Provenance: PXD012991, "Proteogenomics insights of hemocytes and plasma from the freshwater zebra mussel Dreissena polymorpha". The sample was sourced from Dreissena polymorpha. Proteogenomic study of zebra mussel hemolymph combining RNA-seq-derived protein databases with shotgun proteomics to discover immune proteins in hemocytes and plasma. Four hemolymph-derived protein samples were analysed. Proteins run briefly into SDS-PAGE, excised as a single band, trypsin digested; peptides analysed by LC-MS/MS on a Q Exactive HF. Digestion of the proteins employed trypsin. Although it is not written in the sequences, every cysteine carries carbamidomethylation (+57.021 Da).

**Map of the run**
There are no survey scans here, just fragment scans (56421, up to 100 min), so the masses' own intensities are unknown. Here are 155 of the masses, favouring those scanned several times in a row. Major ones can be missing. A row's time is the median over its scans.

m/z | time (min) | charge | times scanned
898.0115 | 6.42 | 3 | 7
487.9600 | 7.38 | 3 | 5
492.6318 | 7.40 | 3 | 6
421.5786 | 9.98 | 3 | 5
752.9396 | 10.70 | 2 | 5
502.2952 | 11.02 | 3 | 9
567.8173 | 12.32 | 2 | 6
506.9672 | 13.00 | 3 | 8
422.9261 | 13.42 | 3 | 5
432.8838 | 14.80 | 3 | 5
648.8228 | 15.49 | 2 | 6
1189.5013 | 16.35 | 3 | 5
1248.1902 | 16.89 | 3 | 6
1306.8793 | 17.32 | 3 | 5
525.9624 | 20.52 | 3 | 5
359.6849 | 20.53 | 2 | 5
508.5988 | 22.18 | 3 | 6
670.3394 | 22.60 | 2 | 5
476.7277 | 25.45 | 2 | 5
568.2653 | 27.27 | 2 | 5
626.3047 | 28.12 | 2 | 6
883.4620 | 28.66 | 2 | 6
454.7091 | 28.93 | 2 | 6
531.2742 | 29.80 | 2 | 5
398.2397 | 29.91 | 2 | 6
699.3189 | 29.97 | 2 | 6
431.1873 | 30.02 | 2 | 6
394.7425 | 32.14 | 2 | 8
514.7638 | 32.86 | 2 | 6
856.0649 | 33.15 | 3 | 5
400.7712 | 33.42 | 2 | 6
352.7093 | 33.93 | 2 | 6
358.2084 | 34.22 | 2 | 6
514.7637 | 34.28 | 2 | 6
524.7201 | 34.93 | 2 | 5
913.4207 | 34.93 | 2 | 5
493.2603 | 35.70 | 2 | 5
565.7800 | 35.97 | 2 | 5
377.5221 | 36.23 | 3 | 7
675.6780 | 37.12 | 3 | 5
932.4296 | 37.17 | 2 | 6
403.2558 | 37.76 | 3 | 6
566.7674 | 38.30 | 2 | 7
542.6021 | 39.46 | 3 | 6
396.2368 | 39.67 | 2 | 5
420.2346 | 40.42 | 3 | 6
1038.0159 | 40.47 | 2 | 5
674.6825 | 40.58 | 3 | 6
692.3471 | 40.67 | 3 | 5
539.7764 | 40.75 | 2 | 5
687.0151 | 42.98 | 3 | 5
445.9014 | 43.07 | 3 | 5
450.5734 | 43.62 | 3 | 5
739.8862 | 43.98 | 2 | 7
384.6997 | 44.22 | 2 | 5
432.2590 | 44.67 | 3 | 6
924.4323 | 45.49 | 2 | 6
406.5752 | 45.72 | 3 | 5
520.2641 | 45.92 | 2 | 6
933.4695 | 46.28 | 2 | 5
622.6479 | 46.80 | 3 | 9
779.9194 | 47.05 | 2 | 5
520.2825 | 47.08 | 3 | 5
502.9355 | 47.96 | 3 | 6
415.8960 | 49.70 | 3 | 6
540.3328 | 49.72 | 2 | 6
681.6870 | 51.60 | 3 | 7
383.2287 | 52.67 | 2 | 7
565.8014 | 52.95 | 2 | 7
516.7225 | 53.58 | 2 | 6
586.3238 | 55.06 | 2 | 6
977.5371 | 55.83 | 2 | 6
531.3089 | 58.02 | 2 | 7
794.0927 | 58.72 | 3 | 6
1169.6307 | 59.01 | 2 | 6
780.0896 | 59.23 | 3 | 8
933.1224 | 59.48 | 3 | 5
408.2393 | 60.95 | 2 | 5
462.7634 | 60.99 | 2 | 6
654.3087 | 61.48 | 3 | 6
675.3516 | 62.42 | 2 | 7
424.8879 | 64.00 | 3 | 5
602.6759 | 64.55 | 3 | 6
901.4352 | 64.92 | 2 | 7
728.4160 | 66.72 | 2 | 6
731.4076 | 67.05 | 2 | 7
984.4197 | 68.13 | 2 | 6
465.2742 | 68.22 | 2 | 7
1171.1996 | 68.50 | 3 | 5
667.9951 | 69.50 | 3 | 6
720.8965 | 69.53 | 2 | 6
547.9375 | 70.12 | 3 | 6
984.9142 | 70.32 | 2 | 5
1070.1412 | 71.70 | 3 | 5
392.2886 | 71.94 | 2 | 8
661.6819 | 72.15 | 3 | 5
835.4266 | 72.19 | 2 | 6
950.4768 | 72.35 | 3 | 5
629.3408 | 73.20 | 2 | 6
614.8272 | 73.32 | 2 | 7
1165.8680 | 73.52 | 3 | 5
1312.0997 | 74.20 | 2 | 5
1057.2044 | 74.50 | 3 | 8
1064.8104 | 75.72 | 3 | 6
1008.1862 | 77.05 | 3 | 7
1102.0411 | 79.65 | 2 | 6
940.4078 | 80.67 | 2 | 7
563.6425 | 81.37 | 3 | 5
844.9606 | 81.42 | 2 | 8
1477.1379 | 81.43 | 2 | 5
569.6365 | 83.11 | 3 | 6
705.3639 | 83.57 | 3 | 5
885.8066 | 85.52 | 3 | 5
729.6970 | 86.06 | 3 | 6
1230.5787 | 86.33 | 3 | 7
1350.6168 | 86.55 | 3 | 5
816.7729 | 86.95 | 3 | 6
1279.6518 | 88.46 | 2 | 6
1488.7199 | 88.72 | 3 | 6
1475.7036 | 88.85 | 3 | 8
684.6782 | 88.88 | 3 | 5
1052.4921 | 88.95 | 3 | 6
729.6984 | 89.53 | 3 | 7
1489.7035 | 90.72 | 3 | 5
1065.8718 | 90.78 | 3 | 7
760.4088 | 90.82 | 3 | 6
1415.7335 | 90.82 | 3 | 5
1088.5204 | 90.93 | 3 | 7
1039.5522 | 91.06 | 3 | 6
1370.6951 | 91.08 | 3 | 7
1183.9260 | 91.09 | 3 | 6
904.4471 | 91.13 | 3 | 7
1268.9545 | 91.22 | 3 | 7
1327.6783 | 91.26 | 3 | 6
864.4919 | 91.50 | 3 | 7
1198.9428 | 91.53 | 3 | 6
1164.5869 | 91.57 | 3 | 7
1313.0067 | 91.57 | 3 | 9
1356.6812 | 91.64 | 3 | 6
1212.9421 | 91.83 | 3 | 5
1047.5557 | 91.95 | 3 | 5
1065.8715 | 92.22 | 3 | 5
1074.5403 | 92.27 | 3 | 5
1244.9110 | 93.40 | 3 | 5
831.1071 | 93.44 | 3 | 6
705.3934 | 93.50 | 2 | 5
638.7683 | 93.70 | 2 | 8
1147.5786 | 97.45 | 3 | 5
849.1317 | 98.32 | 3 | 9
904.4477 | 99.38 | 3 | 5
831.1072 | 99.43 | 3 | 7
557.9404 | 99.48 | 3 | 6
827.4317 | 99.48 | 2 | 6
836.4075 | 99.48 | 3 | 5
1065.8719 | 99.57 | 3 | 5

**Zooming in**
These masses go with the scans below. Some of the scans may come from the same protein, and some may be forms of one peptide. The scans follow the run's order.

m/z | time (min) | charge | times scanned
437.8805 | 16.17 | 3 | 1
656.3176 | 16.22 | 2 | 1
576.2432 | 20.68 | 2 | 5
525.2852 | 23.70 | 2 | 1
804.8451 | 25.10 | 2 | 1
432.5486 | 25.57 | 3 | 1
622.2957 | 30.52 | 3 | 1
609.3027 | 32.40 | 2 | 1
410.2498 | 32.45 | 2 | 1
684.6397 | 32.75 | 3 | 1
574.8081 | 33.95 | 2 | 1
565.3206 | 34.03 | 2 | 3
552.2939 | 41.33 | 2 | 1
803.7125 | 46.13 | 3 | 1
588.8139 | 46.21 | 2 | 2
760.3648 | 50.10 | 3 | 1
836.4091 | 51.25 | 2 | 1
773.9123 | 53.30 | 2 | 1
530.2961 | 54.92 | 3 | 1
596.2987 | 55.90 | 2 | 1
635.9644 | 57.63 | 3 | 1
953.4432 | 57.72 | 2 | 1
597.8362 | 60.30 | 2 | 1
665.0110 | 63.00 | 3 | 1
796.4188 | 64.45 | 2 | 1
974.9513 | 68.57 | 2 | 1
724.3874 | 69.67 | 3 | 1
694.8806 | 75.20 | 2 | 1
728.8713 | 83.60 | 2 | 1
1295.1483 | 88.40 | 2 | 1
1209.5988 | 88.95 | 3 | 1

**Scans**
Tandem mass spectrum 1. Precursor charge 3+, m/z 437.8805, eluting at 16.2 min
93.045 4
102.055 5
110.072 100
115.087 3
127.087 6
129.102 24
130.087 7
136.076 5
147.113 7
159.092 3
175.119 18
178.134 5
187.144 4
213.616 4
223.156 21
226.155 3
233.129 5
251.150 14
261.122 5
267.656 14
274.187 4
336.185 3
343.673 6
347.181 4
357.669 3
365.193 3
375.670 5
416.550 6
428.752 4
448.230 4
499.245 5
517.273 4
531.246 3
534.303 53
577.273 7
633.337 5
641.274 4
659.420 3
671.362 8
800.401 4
Hits:
  HINM(ox)EHPYVR - secure
Peak annotations: 102.055 (immonium E), 110.072 (immonium H), 136.076 (immonium Y), 175.119 (y1+), 223.156 (a2+), 233.129 (int. PY-CO), 251.150 (b2+), 261.122 (int. PY), 267.656 (y4++), 274.187 (y2+), 336.185 (y5++), 347.181 (b3-H2O+), 365.193 (b3+), 416.550 (parent-CH4SO+++), 448.230 (b4-CH4SO+), 499.245 (y8-CH4SO++), 517.273 (y4-NH3+), 531.246 (y8++), 534.303 (y4+), 577.273 (b5-CH4SO+), 641.274 (b5+), 671.362 (y5+), 800.401 (y6+)

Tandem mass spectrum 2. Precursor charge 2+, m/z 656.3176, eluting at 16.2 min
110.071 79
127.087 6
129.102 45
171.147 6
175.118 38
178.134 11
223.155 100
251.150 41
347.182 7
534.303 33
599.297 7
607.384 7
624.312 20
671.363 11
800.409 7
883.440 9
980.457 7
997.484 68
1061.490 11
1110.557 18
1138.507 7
The same neutral mass as scan 1, in a different charge state and at about the same time. Shared peaks include scan 1's b2+, y1+, y4+, y5+ and y6+.
Hits:
  HINM(ox)EHPYVR - secure
Peak annotations: 110.071 (immonium H), 175.118 (y1+), 223.155 (a2+), 251.150 (b2+), 347.182 (b3-H2O+), 534.303 (y4+), 671.363 (y5+), 800.409 (y6+), 883.440 (y7-CH4SO+), 997.484 (y8-CH4SO+), 1061.490 (y8+)

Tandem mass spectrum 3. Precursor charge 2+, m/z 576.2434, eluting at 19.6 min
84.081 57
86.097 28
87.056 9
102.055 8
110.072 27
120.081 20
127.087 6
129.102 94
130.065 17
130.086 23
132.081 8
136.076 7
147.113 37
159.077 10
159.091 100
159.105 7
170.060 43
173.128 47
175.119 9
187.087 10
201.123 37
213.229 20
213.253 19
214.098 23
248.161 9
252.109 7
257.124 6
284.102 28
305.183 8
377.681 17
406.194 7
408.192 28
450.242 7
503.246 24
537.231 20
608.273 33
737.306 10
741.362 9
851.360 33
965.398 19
Hits:
  WNNEAECTK - secure
Peak annotations: 84.081 (immonium K-NH3), 87.056 (immonium N), 102.055 (immonium E), 129.102 (y1-H2O+), 130.086 (y1-NH3+), 147.113 (y1+), 159.091 (immonium W), 248.161 (y2+), 284.102 (b2-NH3+), 408.192 (y3+), 537.231 (y4+), 608.273 (y5+), 737.306 (y6+), 851.360 (y7+), 965.398 (y8+)

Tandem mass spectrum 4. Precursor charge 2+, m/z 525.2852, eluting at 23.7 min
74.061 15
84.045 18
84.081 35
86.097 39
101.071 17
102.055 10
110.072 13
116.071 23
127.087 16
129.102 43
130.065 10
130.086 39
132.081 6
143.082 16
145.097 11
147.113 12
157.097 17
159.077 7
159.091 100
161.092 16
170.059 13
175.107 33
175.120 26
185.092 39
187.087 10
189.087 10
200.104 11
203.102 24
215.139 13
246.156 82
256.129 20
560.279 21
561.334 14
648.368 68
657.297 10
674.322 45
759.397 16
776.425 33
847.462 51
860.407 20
Hits:
  TTAQSSLVSR - secure
Peak annotations: 74.061 (a1+), 84.045 (immonium Q-NH3), 86.097 (immonium L/I), 101.071 (immonium Q), 175.107 (a2+), 175.120 (y1+), 185.092 (b2-H2O+), 203.102 (b2+), 256.129 (b3-H2O+), 561.334 (y5+), 648.368 (y6+), 759.397 (y7-NH3+), 776.425 (y7+), 847.462 (y8+)

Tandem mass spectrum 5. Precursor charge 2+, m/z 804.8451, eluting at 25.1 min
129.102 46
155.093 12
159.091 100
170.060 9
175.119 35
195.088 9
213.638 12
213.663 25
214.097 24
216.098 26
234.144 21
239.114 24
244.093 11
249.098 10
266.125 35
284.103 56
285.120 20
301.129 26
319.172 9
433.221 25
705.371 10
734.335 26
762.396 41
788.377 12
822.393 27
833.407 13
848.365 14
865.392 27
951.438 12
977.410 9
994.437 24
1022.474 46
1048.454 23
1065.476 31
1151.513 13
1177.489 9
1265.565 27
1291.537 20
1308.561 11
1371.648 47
Compared with scan 3, this peptide measures about 457.20 Da heavier. Shifted by that mass: that scan's y2+ to 705.371 (y6+ here), y3+ to 865.392 (y7+ here), y4+ to 994.437 (y8+ here), y5+ to 1065.476 (y9+ here), y7+ to 1308.561 (y11+ here).
Hits:
  WNNEAECTK(carb)NSGR - favoured
Peak annotations: 159.091 (immonium W), 175.119 (y1+), 216.098 (int. NE-CO), 244.093 (int. NE), 284.103 (b2-NH3+), 301.129 (b2+), 319.172 (y3+), 433.221 (y4+), 705.371 (y6+), 848.365 (y7-NH3+), 865.392 (y7+), 977.410 (y8-NH3+), 994.437 (y8+), 1048.454 (y9-NH3+), 1065.476 (y9+), 1177.489 (y10-NH3+), 1291.537 (y11-NH3+), 1308.561 (y11+)

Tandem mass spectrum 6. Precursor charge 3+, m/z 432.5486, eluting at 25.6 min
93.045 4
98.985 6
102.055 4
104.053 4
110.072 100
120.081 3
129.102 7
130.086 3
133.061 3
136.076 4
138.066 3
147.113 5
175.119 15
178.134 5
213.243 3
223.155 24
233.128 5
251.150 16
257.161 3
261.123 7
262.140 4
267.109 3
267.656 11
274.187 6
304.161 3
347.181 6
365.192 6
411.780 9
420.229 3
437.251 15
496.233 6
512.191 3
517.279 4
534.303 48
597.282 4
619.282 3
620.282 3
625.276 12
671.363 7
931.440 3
Relative to scan 1, this peptide measures about 16.00 Da lighter. The peaks in common include that scan's b2+, b3+, y1+, y2+, y4+, y4++ and y5+. Moved by the same mass: that scan's b5+ to 625.276.
Hits:
  HINMEHPYVR - secure
Peak annotations: 102.055 (immonium E), 104.053 (immonium M), 110.072 (immonium H), 136.076 (immonium Y), 175.119 (y1+), 223.155 (a2+), 233.128 (int. PY-CO), 251.150 (b2+), 257.161 (y2-NH3+), 261.123 (int. PY), 267.109 (int. EH), 267.656 (y4++), 274.187 (y2+), 347.181 (b3-H2O+), 365.192 (b3+), 420.229 (y3-NH3+), 437.251 (y3+), 496.233 (b4+), 512.191 (int. NMEH), 517.279 (y4-NH3+), 534.303 (y4+), 597.282 (a5+), 625.276 (b5+), 671.363 (y5+), 931.440 (y7+)

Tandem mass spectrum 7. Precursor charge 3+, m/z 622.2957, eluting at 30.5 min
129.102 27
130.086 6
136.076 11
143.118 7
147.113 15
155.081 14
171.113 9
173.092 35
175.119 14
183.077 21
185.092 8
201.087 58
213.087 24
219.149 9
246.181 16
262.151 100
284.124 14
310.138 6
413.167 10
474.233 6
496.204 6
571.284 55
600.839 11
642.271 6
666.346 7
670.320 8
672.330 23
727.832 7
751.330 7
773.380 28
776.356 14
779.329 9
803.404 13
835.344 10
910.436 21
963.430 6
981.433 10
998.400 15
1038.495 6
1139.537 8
Hits:
  EALPDAETQHTTPPDSR - secure
Peak annotations: 173.092 (a2+), 175.119 (y1+), 183.077 (b2-H2O+), 185.092 (int. PD-CO), 201.087 (b2+), 213.087 (int. PD), 262.151 (y2+), 284.124 (int. PDA), 310.138 (int. PPD), 413.167 (int. PDAE), 474.233 (y4+), 571.284 (y5+), 642.271 (int. PDAETQ), 670.320 (y12++), 672.330 (y6+), 727.832 (y13++), 773.380 (y7+), 776.356 (y14++), 910.436 (y8+), 1038.495 (y9+), 1139.537 (y10+)

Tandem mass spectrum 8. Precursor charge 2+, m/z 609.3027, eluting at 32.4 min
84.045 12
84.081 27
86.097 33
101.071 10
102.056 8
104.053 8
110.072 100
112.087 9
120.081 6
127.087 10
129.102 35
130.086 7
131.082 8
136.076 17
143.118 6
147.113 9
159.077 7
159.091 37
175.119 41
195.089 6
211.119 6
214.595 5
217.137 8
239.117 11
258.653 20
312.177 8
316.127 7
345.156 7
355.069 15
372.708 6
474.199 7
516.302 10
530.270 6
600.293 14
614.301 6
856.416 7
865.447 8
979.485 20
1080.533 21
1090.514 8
Hits:
  HTNTAFELER - favoured
  SAWEIDQGRR - outside chance
Peak annotations for the first candidate: 84.045 (immonium E-H2O), 86.097 (immonium L/I), 102.056 (immonium E), 110.072 (immonium H), 112.087 (immonium R-NH3), 120.081 (immonium F), 175.119 (y1+), 211.119 (a2+), 239.117 (b2+), 600.293 (parent-H2O++), 865.447 (y7+), 979.485 (y8+), 1080.533 (y9+)

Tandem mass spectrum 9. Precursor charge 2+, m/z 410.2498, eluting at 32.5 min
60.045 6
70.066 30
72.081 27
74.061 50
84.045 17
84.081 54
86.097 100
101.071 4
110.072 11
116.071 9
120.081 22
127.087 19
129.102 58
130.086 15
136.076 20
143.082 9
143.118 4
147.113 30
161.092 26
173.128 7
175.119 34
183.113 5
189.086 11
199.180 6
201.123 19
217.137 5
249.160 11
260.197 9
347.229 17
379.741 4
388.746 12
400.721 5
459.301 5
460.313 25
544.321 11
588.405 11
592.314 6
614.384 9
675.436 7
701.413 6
Hits:
  (carb)-TSKLSLK - uncertain
  TSK(carb)LSLK - outside chance
Peak annotations for the first candidate: 60.045 (immonium S), 74.061 (immonium T), 84.081 (immonium K-NH3), 86.097 (immonium L/I), 129.102 (y1-H2O+), 130.086 (y1-NH3+), 147.113 (y1+), 260.197 (y2+), 347.229 (y3+), 460.313 (y4+), 588.405 (y5+), 675.436 (y6+)

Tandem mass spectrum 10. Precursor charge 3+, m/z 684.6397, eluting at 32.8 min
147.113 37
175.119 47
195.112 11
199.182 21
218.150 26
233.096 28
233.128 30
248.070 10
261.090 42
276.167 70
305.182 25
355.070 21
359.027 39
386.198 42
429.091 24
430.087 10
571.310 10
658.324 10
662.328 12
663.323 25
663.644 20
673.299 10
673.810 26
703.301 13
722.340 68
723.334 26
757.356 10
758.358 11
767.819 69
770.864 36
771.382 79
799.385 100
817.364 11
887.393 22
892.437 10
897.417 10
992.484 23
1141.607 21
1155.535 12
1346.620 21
Hits:
  MEYSPPPNDETEAAKDTR as its M+1 isotope - probable
Peak annotations: 175.119 (y1+), 233.096 (a2+), 261.090 (b2+), 276.167 (y2+), 673.810 (y12++), 722.340 (y13++), 770.864 (y14++), 887.393 (y16-NH3++), 1346.620 (y12+)

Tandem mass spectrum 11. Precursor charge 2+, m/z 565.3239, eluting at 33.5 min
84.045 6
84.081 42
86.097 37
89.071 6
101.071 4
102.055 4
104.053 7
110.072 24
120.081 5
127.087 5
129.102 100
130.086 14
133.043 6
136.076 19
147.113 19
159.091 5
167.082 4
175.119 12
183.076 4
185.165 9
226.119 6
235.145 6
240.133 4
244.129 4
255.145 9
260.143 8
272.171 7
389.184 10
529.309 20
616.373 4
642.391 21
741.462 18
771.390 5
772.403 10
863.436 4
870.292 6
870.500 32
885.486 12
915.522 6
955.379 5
Hits:
  MKEVLGVTPR - secure
Peak annotations: 84.045 (immonium E-H2O), 84.081 (immonium K-NH3), 86.097 (immonium L/I), 102.055 (immonium E), 104.053 (immonium M), 175.119 (y1+), 255.145 (y2-NH3+), 260.143 (b2+), 272.171 (y2+), 389.184 (b3+), 529.309 (y5+), 642.391 (y6+), 741.462 (y7+), 870.500 (y8+)

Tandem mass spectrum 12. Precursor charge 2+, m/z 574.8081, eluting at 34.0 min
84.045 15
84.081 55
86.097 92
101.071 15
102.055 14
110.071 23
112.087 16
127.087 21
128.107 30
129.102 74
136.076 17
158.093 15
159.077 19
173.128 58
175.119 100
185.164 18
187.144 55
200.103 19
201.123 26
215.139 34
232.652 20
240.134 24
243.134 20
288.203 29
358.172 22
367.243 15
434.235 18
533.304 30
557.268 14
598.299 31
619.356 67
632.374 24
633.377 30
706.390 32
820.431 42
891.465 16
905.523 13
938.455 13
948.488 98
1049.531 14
Hits:
  VTGANSPLYAR - secure
Peak annotations: 86.097 (immonium L/I), 112.087 (immonium R-NH3), 136.076 (immonium Y), 158.093 (y1-NH3+), 159.077 (int. TG), 173.128 (a2+), 175.119 (y1+), 201.123 (b2+), 240.134 (b3-H2O+), 619.356 (y5+), 706.390 (y6+), 820.431 (y7+), 891.465 (y8+), 948.488 (y9+), 1049.531 (y10+)

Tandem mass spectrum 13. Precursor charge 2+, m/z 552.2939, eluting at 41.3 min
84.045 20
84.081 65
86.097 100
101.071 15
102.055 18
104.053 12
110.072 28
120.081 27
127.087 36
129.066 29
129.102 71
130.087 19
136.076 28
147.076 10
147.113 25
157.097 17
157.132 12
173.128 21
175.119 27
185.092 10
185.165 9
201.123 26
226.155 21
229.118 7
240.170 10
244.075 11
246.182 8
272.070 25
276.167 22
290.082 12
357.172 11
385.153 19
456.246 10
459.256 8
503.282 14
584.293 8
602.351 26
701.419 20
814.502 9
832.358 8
Hits:
  ECLVVEQVK - secure
Peak annotations: 84.045 (immonium E-H2O), 84.081 (immonium K-NH3), 86.097 (immonium L/I), 101.071 (immonium Q), 102.055 (a1+), 129.102 (y1-H2O+), 130.087 (y1-NH3+), 147.113 (y1+), 246.182 (y2+), 272.070 (b2-H2O+), 290.082 (b2+), 385.153 (b3-H2O+), 456.246 (int. VVEQ), 503.282 (y4+), 602.351 (y5+), 701.419 (y6+), 814.502 (y7+)

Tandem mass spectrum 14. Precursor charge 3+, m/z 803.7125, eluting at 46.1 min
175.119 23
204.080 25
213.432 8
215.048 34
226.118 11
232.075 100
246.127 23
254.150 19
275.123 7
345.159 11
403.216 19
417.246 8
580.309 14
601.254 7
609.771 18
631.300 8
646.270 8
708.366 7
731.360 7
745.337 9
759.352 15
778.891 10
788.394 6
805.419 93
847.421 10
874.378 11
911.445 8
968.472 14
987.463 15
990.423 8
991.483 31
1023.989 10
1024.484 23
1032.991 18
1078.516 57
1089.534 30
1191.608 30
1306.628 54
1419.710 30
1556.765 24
Hits:
  ACIENGAHHIDISGEPQYLER - secure
Peak annotations: 175.119 (y1+), 204.080 (a2+), 226.118 (int. PQ), 232.075 (b2+), 275.123 (int. HH), 345.159 (b3+), 403.216 (y6++), 417.246 (y3+), 580.309 (y4+), 601.254 (b11-NH3++), 609.771 (b11++), 708.366 (y5+), 778.891 (y13++), 788.394 (y6-NH3+), 805.419 (y6+), 847.421 (y14++), 911.445 (y16++), 968.472 (y17++), 990.423 (b9+), 991.483 (y8+), 1023.989 (y18-H2O++), 1024.484 (y18-NH3++), 1032.991 (y18++), 1078.516 (y9+), 1089.534 (y19++), 1191.608 (y10+), 1306.628 (y11+), 1419.710 (y12+), 1556.765 (y13+)

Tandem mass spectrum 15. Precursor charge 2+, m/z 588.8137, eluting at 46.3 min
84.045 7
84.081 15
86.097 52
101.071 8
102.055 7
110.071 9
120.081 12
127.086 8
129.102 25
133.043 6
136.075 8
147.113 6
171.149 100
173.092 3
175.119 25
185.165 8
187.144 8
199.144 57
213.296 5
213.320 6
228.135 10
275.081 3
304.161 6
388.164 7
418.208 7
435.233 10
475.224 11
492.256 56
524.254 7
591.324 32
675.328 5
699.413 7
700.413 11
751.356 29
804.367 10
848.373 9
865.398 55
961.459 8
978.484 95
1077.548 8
Hits:
  VVLNCVGPYR - secure
Peak annotations: 86.097 (immonium L/I), 133.043 (immonium C(cam)), 136.075 (immonium Y), 171.149 (a2+), 175.119 (y1+), 199.144 (b2+), 228.135 (int. LN), 275.081 (int. NC), 388.164 (int. LNC), 418.208 (y3-NH3+), 435.233 (y3+), 475.224 (y4-NH3+), 492.256 (y4+), 591.324 (y5+), 751.356 (y6+), 848.373 (y7-NH3+), 865.398 (y7+), 961.459 (y8-NH3+), 978.484 (y8+), 1077.548 (y9+)

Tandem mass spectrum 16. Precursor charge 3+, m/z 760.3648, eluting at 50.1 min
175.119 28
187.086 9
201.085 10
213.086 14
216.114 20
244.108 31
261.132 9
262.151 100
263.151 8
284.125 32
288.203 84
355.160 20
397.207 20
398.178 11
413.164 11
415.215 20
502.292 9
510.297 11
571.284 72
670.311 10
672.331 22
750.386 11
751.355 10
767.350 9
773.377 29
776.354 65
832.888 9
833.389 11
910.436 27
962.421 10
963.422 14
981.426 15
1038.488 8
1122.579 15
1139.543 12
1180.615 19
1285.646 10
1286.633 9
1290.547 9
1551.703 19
Relative to scan 7, the neutral mass is about 414.21 Da heavier. Recurring here: that scan's y5+, y6+, y7+, y8+, y9+, y10+, y12++ and y14++.
Hits:
  GWK(carb)EALPDAETQHTTPPDSR - probable
Peak annotations: 175.119 (y1+), 201.085 (int. EA), 213.086 (int. PD), 216.114 (a2+), 244.108 (b2+), 262.151 (y2+), 284.125 (int. PDA), 397.207 (int. ALPD), 398.178 (b3-NH3+), 413.164 (int. PDAE), 571.284 (y5+), 670.311 (y12++), 672.331 (y6+), 767.350 (y14-H2O++), 773.377 (y7+), 776.354 (y14++), 910.436 (y8+), 1038.488 (y9+), 1139.543 (y10+), 1551.703 (y14+)

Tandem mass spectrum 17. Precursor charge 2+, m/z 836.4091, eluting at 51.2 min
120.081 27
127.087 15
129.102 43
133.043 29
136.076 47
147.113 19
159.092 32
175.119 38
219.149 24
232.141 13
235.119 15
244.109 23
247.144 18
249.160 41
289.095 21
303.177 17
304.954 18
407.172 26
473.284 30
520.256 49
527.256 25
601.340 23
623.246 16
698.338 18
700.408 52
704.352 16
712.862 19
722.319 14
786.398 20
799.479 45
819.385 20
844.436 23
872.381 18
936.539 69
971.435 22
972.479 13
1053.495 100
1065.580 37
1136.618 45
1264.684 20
Hits:
  YIWGVPHDASDVNAK - probable
Peak annotations: 129.102 (y1-H2O+), 136.076 (immonium Y), 147.113 (y1+), 159.092 (immonium W), 249.160 (a2+), 520.256 (b4+), 527.256 (y10++), 623.246 (int. PHDASD), 698.338 (y13++), 704.352 (y7+), 819.385 (y8+), 1053.495 (y10+)

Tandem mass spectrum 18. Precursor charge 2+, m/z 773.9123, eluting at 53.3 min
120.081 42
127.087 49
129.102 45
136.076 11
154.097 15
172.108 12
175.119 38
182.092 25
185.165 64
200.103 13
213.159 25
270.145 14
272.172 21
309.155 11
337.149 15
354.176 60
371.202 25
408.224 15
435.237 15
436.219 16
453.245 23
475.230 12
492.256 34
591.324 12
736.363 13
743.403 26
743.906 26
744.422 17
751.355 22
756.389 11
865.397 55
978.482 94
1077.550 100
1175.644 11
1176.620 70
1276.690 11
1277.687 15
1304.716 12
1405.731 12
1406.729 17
Compared with scan 15, the neutral mass is about 370.20 Da heavier. Shared peaks include that scan's y1+, y3+, y4+, y5+, y6+, y7+, y8+ and y9+.
Hits:
  QAK(carb)VVLNCVGPYR - probable
Peak annotations: 136.076 (immonium Y), 172.108 (a2+), 175.119 (y1+), 182.092 (b2-H2O+), 185.165 (int. VL-CO), 200.103 (b2+), 213.159 (int. VL), 354.176 (b3-NH3+), 371.202 (b3+), 435.237 (y3+), 453.245 (b4-NH3+), 475.230 (y4-NH3+), 492.256 (y4+), 591.324 (y5+), 751.355 (y6+), 865.397 (y7+), 978.482 (y8+), 1077.550 (y9+), 1176.620 (y10+)

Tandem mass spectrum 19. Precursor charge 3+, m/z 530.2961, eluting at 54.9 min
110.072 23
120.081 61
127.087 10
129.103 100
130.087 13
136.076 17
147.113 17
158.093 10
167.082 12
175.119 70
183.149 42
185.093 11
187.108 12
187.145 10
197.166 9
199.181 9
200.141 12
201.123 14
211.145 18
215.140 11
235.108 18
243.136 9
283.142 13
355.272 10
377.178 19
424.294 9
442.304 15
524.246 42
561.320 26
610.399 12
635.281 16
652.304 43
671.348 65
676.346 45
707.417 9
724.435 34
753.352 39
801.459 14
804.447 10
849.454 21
Hits:
  ARLTNDLKDLLCR as its M+1 isotope - probable
Peak annotations: 158.093 (y1-NH3+), 175.119 (y1+), 561.320 (y4+), 671.348 (b6+), 676.346 (y5+), 804.447 (y6+)

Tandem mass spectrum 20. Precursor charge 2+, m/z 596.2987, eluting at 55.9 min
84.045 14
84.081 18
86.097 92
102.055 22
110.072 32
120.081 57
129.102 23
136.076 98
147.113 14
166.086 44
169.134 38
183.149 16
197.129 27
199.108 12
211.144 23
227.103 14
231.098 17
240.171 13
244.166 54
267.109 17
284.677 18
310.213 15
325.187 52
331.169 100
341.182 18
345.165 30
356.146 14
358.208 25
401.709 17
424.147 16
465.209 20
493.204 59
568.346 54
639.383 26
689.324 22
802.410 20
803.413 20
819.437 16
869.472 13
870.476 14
Hits: none found

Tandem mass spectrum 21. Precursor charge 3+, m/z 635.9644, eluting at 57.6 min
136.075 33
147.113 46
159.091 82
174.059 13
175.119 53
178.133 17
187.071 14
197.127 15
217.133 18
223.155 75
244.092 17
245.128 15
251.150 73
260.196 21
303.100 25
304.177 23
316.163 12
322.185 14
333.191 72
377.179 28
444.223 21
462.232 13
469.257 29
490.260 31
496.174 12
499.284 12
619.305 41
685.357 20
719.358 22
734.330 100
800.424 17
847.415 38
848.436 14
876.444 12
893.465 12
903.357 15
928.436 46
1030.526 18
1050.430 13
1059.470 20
Hits:
  KQELGEQDMIDELSDR - secure
Peak annotations: 175.119 (y1+), 377.179 (y3+), 490.260 (y4+), 499.284 (b4+), 619.305 (y5+), 685.357 (b6+), 734.330 (y6+), 847.415 (y7+), 928.436 (b8+), 1059.470 (b9+)
Likely co-fragmented peptide: HLAFPFYHDQDFKIK (3+, m/z 635.99): 147.113 (y1+), 251.150 (b2+), 260.196 (y2+), 322.185 (b3+), 469.257 (b4+), 876.444 (b7+), 1030.526 (y8+)

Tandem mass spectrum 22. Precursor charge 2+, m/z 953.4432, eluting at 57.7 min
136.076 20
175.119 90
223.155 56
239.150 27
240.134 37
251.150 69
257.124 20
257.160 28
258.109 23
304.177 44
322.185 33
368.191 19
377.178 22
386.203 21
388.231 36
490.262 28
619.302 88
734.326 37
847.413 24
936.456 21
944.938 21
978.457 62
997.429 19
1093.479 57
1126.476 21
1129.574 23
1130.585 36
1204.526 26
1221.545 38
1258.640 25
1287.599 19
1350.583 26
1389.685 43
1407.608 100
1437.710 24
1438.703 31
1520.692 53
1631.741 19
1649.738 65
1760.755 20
The same neutral mass as scan 21, in a different charge state and at about the same time. Recurring here: that scan's y1+, y3+, y4+, y5+, y6+ and y7+.
Hits:
  KQELGEQDMIDELSDR - secure
Peak annotations: 175.119 (y1+), 239.150 (b2-H2O+), 240.134 (b2-NH3+), 257.160 (b2+), 258.109 (int. QE), 368.191 (b3-H2O+), 377.178 (y3+), 386.203 (b3+), 490.262 (y4+), 619.302 (y5+), 734.326 (y6+), 847.413 (y7+), 944.938 (parent-NH3++), 978.457 (y8+), 1093.479 (y9+), 1204.526 (y10-NH3+), 1221.545 (y10+), 1287.599 (b11+), 1350.583 (y11+), 1407.608 (y12+), 1520.692 (y13+), 1631.741 (y14-H2O+), 1649.738 (y14+), 1760.755 (y15-NH3+)

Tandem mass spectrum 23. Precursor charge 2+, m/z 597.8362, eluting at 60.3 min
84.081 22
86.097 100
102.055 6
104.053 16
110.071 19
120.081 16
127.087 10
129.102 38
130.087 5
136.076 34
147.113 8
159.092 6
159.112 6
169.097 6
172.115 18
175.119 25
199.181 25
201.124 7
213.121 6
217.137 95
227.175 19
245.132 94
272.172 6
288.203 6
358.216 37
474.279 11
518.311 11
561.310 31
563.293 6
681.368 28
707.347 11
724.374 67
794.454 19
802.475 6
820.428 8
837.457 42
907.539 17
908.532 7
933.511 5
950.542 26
Hits:
  MLLLYSGK(carb)AR - probable
Peak annotations: 86.097 (immonium L/I), 104.053 (immonium M), 136.076 (immonium Y), 175.119 (y1+), 199.181 (int. LL-CO), 217.137 (a2+), 227.175 (int. LL), 245.132 (b2+), 358.216 (b3+), 474.279 (y4+), 561.310 (y5+), 707.347 (y6-NH3+), 724.374 (y6+), 820.428 (y7-NH3+), 837.457 (y7+), 933.511 (y8-NH3+), 950.542 (y8+)

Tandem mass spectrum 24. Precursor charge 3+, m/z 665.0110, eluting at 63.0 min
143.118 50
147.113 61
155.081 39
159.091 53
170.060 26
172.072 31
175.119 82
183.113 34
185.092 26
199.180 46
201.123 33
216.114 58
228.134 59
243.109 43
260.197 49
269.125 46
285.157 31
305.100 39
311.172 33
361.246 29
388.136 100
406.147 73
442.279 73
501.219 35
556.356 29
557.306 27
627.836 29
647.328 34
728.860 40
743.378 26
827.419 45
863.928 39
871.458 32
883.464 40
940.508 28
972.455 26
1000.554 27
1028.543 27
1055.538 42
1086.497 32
Hits: none found

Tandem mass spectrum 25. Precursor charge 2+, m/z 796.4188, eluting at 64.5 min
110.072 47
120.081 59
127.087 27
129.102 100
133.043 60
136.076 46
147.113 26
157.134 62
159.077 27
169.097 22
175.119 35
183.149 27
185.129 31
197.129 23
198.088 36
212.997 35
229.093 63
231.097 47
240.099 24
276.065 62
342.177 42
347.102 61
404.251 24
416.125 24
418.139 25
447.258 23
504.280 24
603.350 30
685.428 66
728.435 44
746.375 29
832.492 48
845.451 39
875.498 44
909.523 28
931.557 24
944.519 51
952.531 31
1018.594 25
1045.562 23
Hits:
  NNIKFEVVTEQSAL - probable
Peak annotations: 120.081 (immonium F), 185.129 (y2-H2O+), 229.093 (b2+), 342.177 (b3+), 746.375 (b6+), 845.451 (b7+), 944.519 (b8+), 1045.562 (b9+)

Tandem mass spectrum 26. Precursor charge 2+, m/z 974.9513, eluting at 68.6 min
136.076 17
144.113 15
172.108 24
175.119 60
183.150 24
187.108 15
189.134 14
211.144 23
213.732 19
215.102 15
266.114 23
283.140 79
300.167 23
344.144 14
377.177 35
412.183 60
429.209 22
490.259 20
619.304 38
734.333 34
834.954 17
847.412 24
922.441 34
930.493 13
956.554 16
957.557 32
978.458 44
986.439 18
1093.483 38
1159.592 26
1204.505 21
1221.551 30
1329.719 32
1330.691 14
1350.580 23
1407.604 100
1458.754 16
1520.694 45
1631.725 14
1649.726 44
Against scan 22, this peptide measures about 43.02 Da heavier. The peaks in common include that scan's y7+, y8+, y9+, y10+, y11+, y12+, y13+ and y14+. Shifted by that mass: that scan's b3+ to 429.209.
Hits:
  K(carb)QELGEQDMIDELSDR - favoured
  (carb)-KQELGEQDMIDELSDR - outside chance
Peak annotations for the first candidate: 144.113 (a1+), 175.119 (y1+), 283.140 (b2-NH3+), 300.167 (b2+), 377.177 (y3+), 412.183 (b3-NH3+), 429.209 (b3+), 490.259 (y4+), 619.304 (y5+), 734.333 (y6+), 847.412 (y7+), 978.458 (y8+), 1093.483 (y9+), 1204.505 (y10-NH3+), 1221.551 (y10+), 1350.580 (y11+), 1407.604 (y12+), 1520.694 (y13+), 1631.725 (y14-H2O+), 1649.726 (y14+)

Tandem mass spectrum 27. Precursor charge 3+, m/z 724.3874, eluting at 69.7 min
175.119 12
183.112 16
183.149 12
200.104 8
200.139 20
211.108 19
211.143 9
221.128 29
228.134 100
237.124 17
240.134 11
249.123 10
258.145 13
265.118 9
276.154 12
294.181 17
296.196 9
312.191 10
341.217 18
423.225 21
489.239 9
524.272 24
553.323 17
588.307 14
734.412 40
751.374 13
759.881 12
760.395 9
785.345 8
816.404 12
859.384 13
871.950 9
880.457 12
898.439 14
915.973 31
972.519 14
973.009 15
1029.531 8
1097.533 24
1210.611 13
Hits:
  INIAQIGDRNDNLPLTFEK - secure
Peak annotations: 183.149 (int. LP-CO), 200.104 (int. AQ), 200.139 (a2+), 211.108 (b2-NH3+), 211.143 (int. LP), 221.128 (int. TF-CO), 228.134 (b2+), 249.123 (int. TF), 258.145 (y2-H2O+), 276.154 (y2+), 294.181 (int. PLT-H2O), 312.191 (int. PLT), 341.217 (b3+), 423.225 (y3+), 524.272 (y4+), 588.307 (int. PLTFE), 734.412 (y6+), 751.374 (y13-NH3++), 759.881 (y13++), 871.950 (y15-NH3++), 880.457 (y15++), 915.973 (y16++), 972.519 (y17++), 1029.531 (y18++), 1210.611 (b11+)

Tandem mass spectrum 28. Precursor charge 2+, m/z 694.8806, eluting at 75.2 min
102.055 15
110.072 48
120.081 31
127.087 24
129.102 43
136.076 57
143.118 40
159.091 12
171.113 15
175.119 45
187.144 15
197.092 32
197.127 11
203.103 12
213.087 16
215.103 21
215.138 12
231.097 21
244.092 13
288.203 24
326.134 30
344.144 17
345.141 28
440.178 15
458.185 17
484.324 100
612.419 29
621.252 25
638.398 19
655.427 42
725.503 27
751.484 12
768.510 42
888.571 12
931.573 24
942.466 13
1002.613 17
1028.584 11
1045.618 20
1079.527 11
Hits:
  DVETAGVRTATLR - outside chance
  TDLNSDLIEVIR as its M+1 isotope - outside chance
Peak annotations for the first candidate: 102.055 (immonium E), 175.119 (y1+), 197.092 (b2-H2O+), 215.103 (b2+), 288.203 (y2+), 326.134 (b3-H2O+), 344.144 (b3+), 1028.584 (y10-NH3+), 1045.618 (y10+)

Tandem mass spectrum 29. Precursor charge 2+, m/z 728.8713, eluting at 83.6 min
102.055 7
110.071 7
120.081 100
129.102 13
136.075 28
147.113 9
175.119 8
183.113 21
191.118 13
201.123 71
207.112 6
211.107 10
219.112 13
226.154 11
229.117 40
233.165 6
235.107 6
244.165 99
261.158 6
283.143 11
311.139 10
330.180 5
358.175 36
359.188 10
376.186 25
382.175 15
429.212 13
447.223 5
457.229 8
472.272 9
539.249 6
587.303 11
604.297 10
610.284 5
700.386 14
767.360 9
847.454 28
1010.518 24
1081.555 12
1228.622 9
Hits:
  EVFAYFLDLDPK - secure
Peak annotations: 102.055 (a1+), 120.081 (immonium F), 129.102 (y1-H2O+), 136.075 (immonium Y), 147.113 (y1+), 191.118 (int. FA-CO), 201.123 (a2+), 207.112 (int. AY-CO), 211.107 (b2-H2O+), 219.112 (int. FA), 226.154 (y2-H2O+), 229.117 (b2+), 233.165 (int. FL-CO), 235.107 (int. AY), 244.165 (y2+), 261.158 (int. FL), 283.143 (int. YF-CO), 311.139 (int. YF), 358.175 (b3-H2O+), 359.188 (y3+), 376.186 (b3+), 382.175 (int. FAY), 429.212 (b4-H2O+), 447.223 (b4+), 457.229 (int. LDLD), 472.272 (y4+), 539.249 (int. YFLD), 587.303 (y5+), 610.284 (b5+), 700.386 (y6+), 847.454 (y7+), 1010.518 (y8+), 1081.555 (y9+), 1228.622 (y10+)

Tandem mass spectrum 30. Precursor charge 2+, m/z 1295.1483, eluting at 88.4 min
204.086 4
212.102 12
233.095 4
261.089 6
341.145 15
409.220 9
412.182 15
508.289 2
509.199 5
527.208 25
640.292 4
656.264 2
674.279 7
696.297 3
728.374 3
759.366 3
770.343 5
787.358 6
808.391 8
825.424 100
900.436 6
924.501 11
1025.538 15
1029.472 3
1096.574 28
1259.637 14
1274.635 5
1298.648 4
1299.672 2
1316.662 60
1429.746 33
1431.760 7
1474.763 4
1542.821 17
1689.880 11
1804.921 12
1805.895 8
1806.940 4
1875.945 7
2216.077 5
Hits:
  EMLPNEADFLLGYATVPGYVSFR - probable
Peak annotations: 212.102 (int. PN), 233.095 (a2+), 261.089 (b2+), 341.145 (int. PNE), 409.220 (y3+), 412.182 (int. PNEA), 508.289 (y4+), 527.208 (int. PNEAD), 674.279 (int. PNEADF), 696.297 (b6-H2O+), 728.374 (y6+), 808.391 (y7-NH3+), 825.424 (y7+), 924.501 (y8+), 1025.538 (y9+), 1096.574 (y10+), 1259.637 (y11+), 1298.648 (y12-H2O+), 1316.662 (y12+), 1429.746 (y13+), 1542.821 (y14+), 1689.880 (y15+), 1804.921 (y16+), 1875.945 (y17+), 2216.077 (y20+)

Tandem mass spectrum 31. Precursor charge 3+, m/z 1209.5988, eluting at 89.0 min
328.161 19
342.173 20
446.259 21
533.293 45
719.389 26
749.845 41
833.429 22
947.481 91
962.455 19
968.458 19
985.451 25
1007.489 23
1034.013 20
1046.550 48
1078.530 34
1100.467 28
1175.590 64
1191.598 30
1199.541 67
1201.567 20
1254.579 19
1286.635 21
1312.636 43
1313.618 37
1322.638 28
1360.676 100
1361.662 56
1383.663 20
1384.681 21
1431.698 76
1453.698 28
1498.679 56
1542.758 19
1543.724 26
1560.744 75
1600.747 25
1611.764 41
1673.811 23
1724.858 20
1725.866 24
Hits:
  LMEYPRD(-h2o)VDVIADLLNNIEAGQEVNNSVSDLAK - outside chance
  LMEYPRDVD(-h2o)VIADLLNNIEAGQEVNNSVSDLAK - outside chance
  LME(-h2o)YPRDVDVIADLLNNIEAGQEVNNSVSDLAK - outside chance
Peak annotations for the first candidate: 328.161 (int. VNN), 342.173 (int. LNN), 446.259 (y4+), 533.293 (y5+), 719.389 (y7+), 833.429 (y8+), 947.481 (y9+), 968.458 (b8-H2O+), 1034.013 (b18++), 1046.550 (y10+), 1175.590 (y11+), 1286.635 (y12-NH3+), 1312.636 (y25-NH3++), 1360.676 (y13+), 1384.681 (b12+), 1431.698 (y14+), 1542.758 (y15-H2O+), 1543.724 (y15-NH3+), 1560.744 (y15+), 1673.811 (y16+), 1725.866 (b15+)

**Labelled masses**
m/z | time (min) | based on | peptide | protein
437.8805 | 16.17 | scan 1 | HINM(ox)EHPYVR | Caspase-8 (A0A9D4DGD4)
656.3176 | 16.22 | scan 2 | HINM(ox)EHPYVR | Caspase-8 (A0A9D4DGD4)
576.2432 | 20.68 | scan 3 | WNNEAECTK | Protein DD3-3 (A0A9D4MAC3)
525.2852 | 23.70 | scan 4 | TTAQSSLVSR | G-protein coupled receptors family 1 profile domain-containing protein (A0A9D4JRW5)
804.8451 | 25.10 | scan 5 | WNNEAECTK(carb)NSGR (uncertain) | Protein DD3-3 (A0A9D4MAC3), if the peptide is right
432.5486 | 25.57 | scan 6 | HINMEHPYVR | Caspase-8 (A0A9D4DGD4)
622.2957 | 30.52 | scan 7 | EALPDAETQHTTPPDSR | Saccharopine dehydrogenase NADP binding domain-containing protein (A0A9D4KTX7)
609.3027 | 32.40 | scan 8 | HTNTAFELER (uncertain) | G-protein coupled receptors family 1 profile domain-containing protein (A0A9D4JRW5), if the peptide is right
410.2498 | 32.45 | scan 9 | (carb)-TSKLSLK (site uncertain) | Caspase-8 (A0A9D4DGD4)
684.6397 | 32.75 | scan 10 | MEYSPPPNDETEAAKDTR as its M+1 isotope | Protein DD3-3 (A0A9D4MAC3)
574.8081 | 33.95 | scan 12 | VTGANSPLYAR | Chitinase (A0A9D4DZV5)
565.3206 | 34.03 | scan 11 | MKEVLGVTPR | NAD-dependent epimerase/dehydratase domain-containing protein (A0A9D4MLH6)
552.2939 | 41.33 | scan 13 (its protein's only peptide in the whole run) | ECLVVEQVK | Uncharacterized protein (A0A9D4MWS3) (rests on one peptide)
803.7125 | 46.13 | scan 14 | ACIENGAHHIDISGEPQYLER | Saccharopine dehydrogenase NADP binding domain-containing protein (A0A9D4KTX7)
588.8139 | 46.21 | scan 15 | VVLNCVGPYR | Saccharopine dehydrogenase NADP binding domain-containing protein (A0A9D4KTX7)
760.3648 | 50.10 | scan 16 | GWK(carb)EALPDAETQHTTPPDSR | Saccharopine dehydrogenase NADP binding domain-containing protein (A0A9D4KTX7)
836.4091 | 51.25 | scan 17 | YIWGVPHDASDVNAK | Protein DD3-3 (A0A9D4MAC3)
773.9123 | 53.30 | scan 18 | QAK(carb)VVLNCVGPYR | Saccharopine dehydrogenase NADP binding domain-containing protein (A0A9D4KTX7)
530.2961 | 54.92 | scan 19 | ARLTNDLKDLLCR as its M+1 isotope | Signal transducer and activator of transcription (A0A9D4FPU1)
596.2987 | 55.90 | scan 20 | unlabelled | -
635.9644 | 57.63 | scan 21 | KQELGEQDMIDELSDR | Caspase-8 (A0A9D4DGD4)
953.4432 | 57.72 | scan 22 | KQELGEQDMIDELSDR | Caspase-8 (A0A9D4DGD4)
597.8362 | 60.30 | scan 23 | MLLLYSGK(carb)AR | Saccharopine dehydrogenase NADP binding domain-containing protein (A0A9D4KTX7)
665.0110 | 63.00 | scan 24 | unlabelled | -
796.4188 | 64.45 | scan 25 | NNIKFEVVTEQSAL | Saccharopine dehydrogenase NADP binding domain-containing protein (A0A9D4KTX7)
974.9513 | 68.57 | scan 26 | K(carb)QELGEQDMIDELSDR (site uncertain) | Caspase-8 (A0A9D4DGD4)
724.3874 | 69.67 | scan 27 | INIAQIGDRNDNLPLTFEK | Protein DD3-3 (A0A9D4MAC3)
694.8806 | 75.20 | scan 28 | DVETAGVRTATLR (only a guess) | -
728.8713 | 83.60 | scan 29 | EVFAYFLDLDPK | Caspase-8 (A0A9D4DGD4)
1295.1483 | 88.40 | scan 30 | EMLPNEADFLLGYATVPGYVSFR | Caspase-8 (A0A9D4DGD4)
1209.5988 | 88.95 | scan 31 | LMEYPRD(-h2o)VDVIADLLNNIEAGQEVNNSVSDLAK (only a guess) | Caspase-8 (A0A9D4DGD4), if the peptide is right

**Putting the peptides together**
- Scans 1, 2, 6, 9, 21, 22, 26, 29 and 30: 5 peptides of Caspase-8 (DPMN_182807, A0A9D4DGD4). These scans cover residues 204-226, 405-411, 444-469 and 591-602 of its 780 residues. Scan 31 may belong here too.
- Scans 3, 10, 17 and 27: 4 peptides of Protein DD3-3 (DPMN_035789, A0A9D4MAC3). These scans cover residues 241-258, 380-388, 422-436 and 635-653 of its 757 residues. Scan 5 may belong here too.
- Scans 7, 14, 15, 16, 18, 23 and 25: 7 peptides of Saccharopine dehydrogenase NADP binding domain-containing protein (DPMN_088343, A0A9D4KTX7). These scans cover residues 84-96, 105-135, 336-355 and 413-426 of its 426 residues.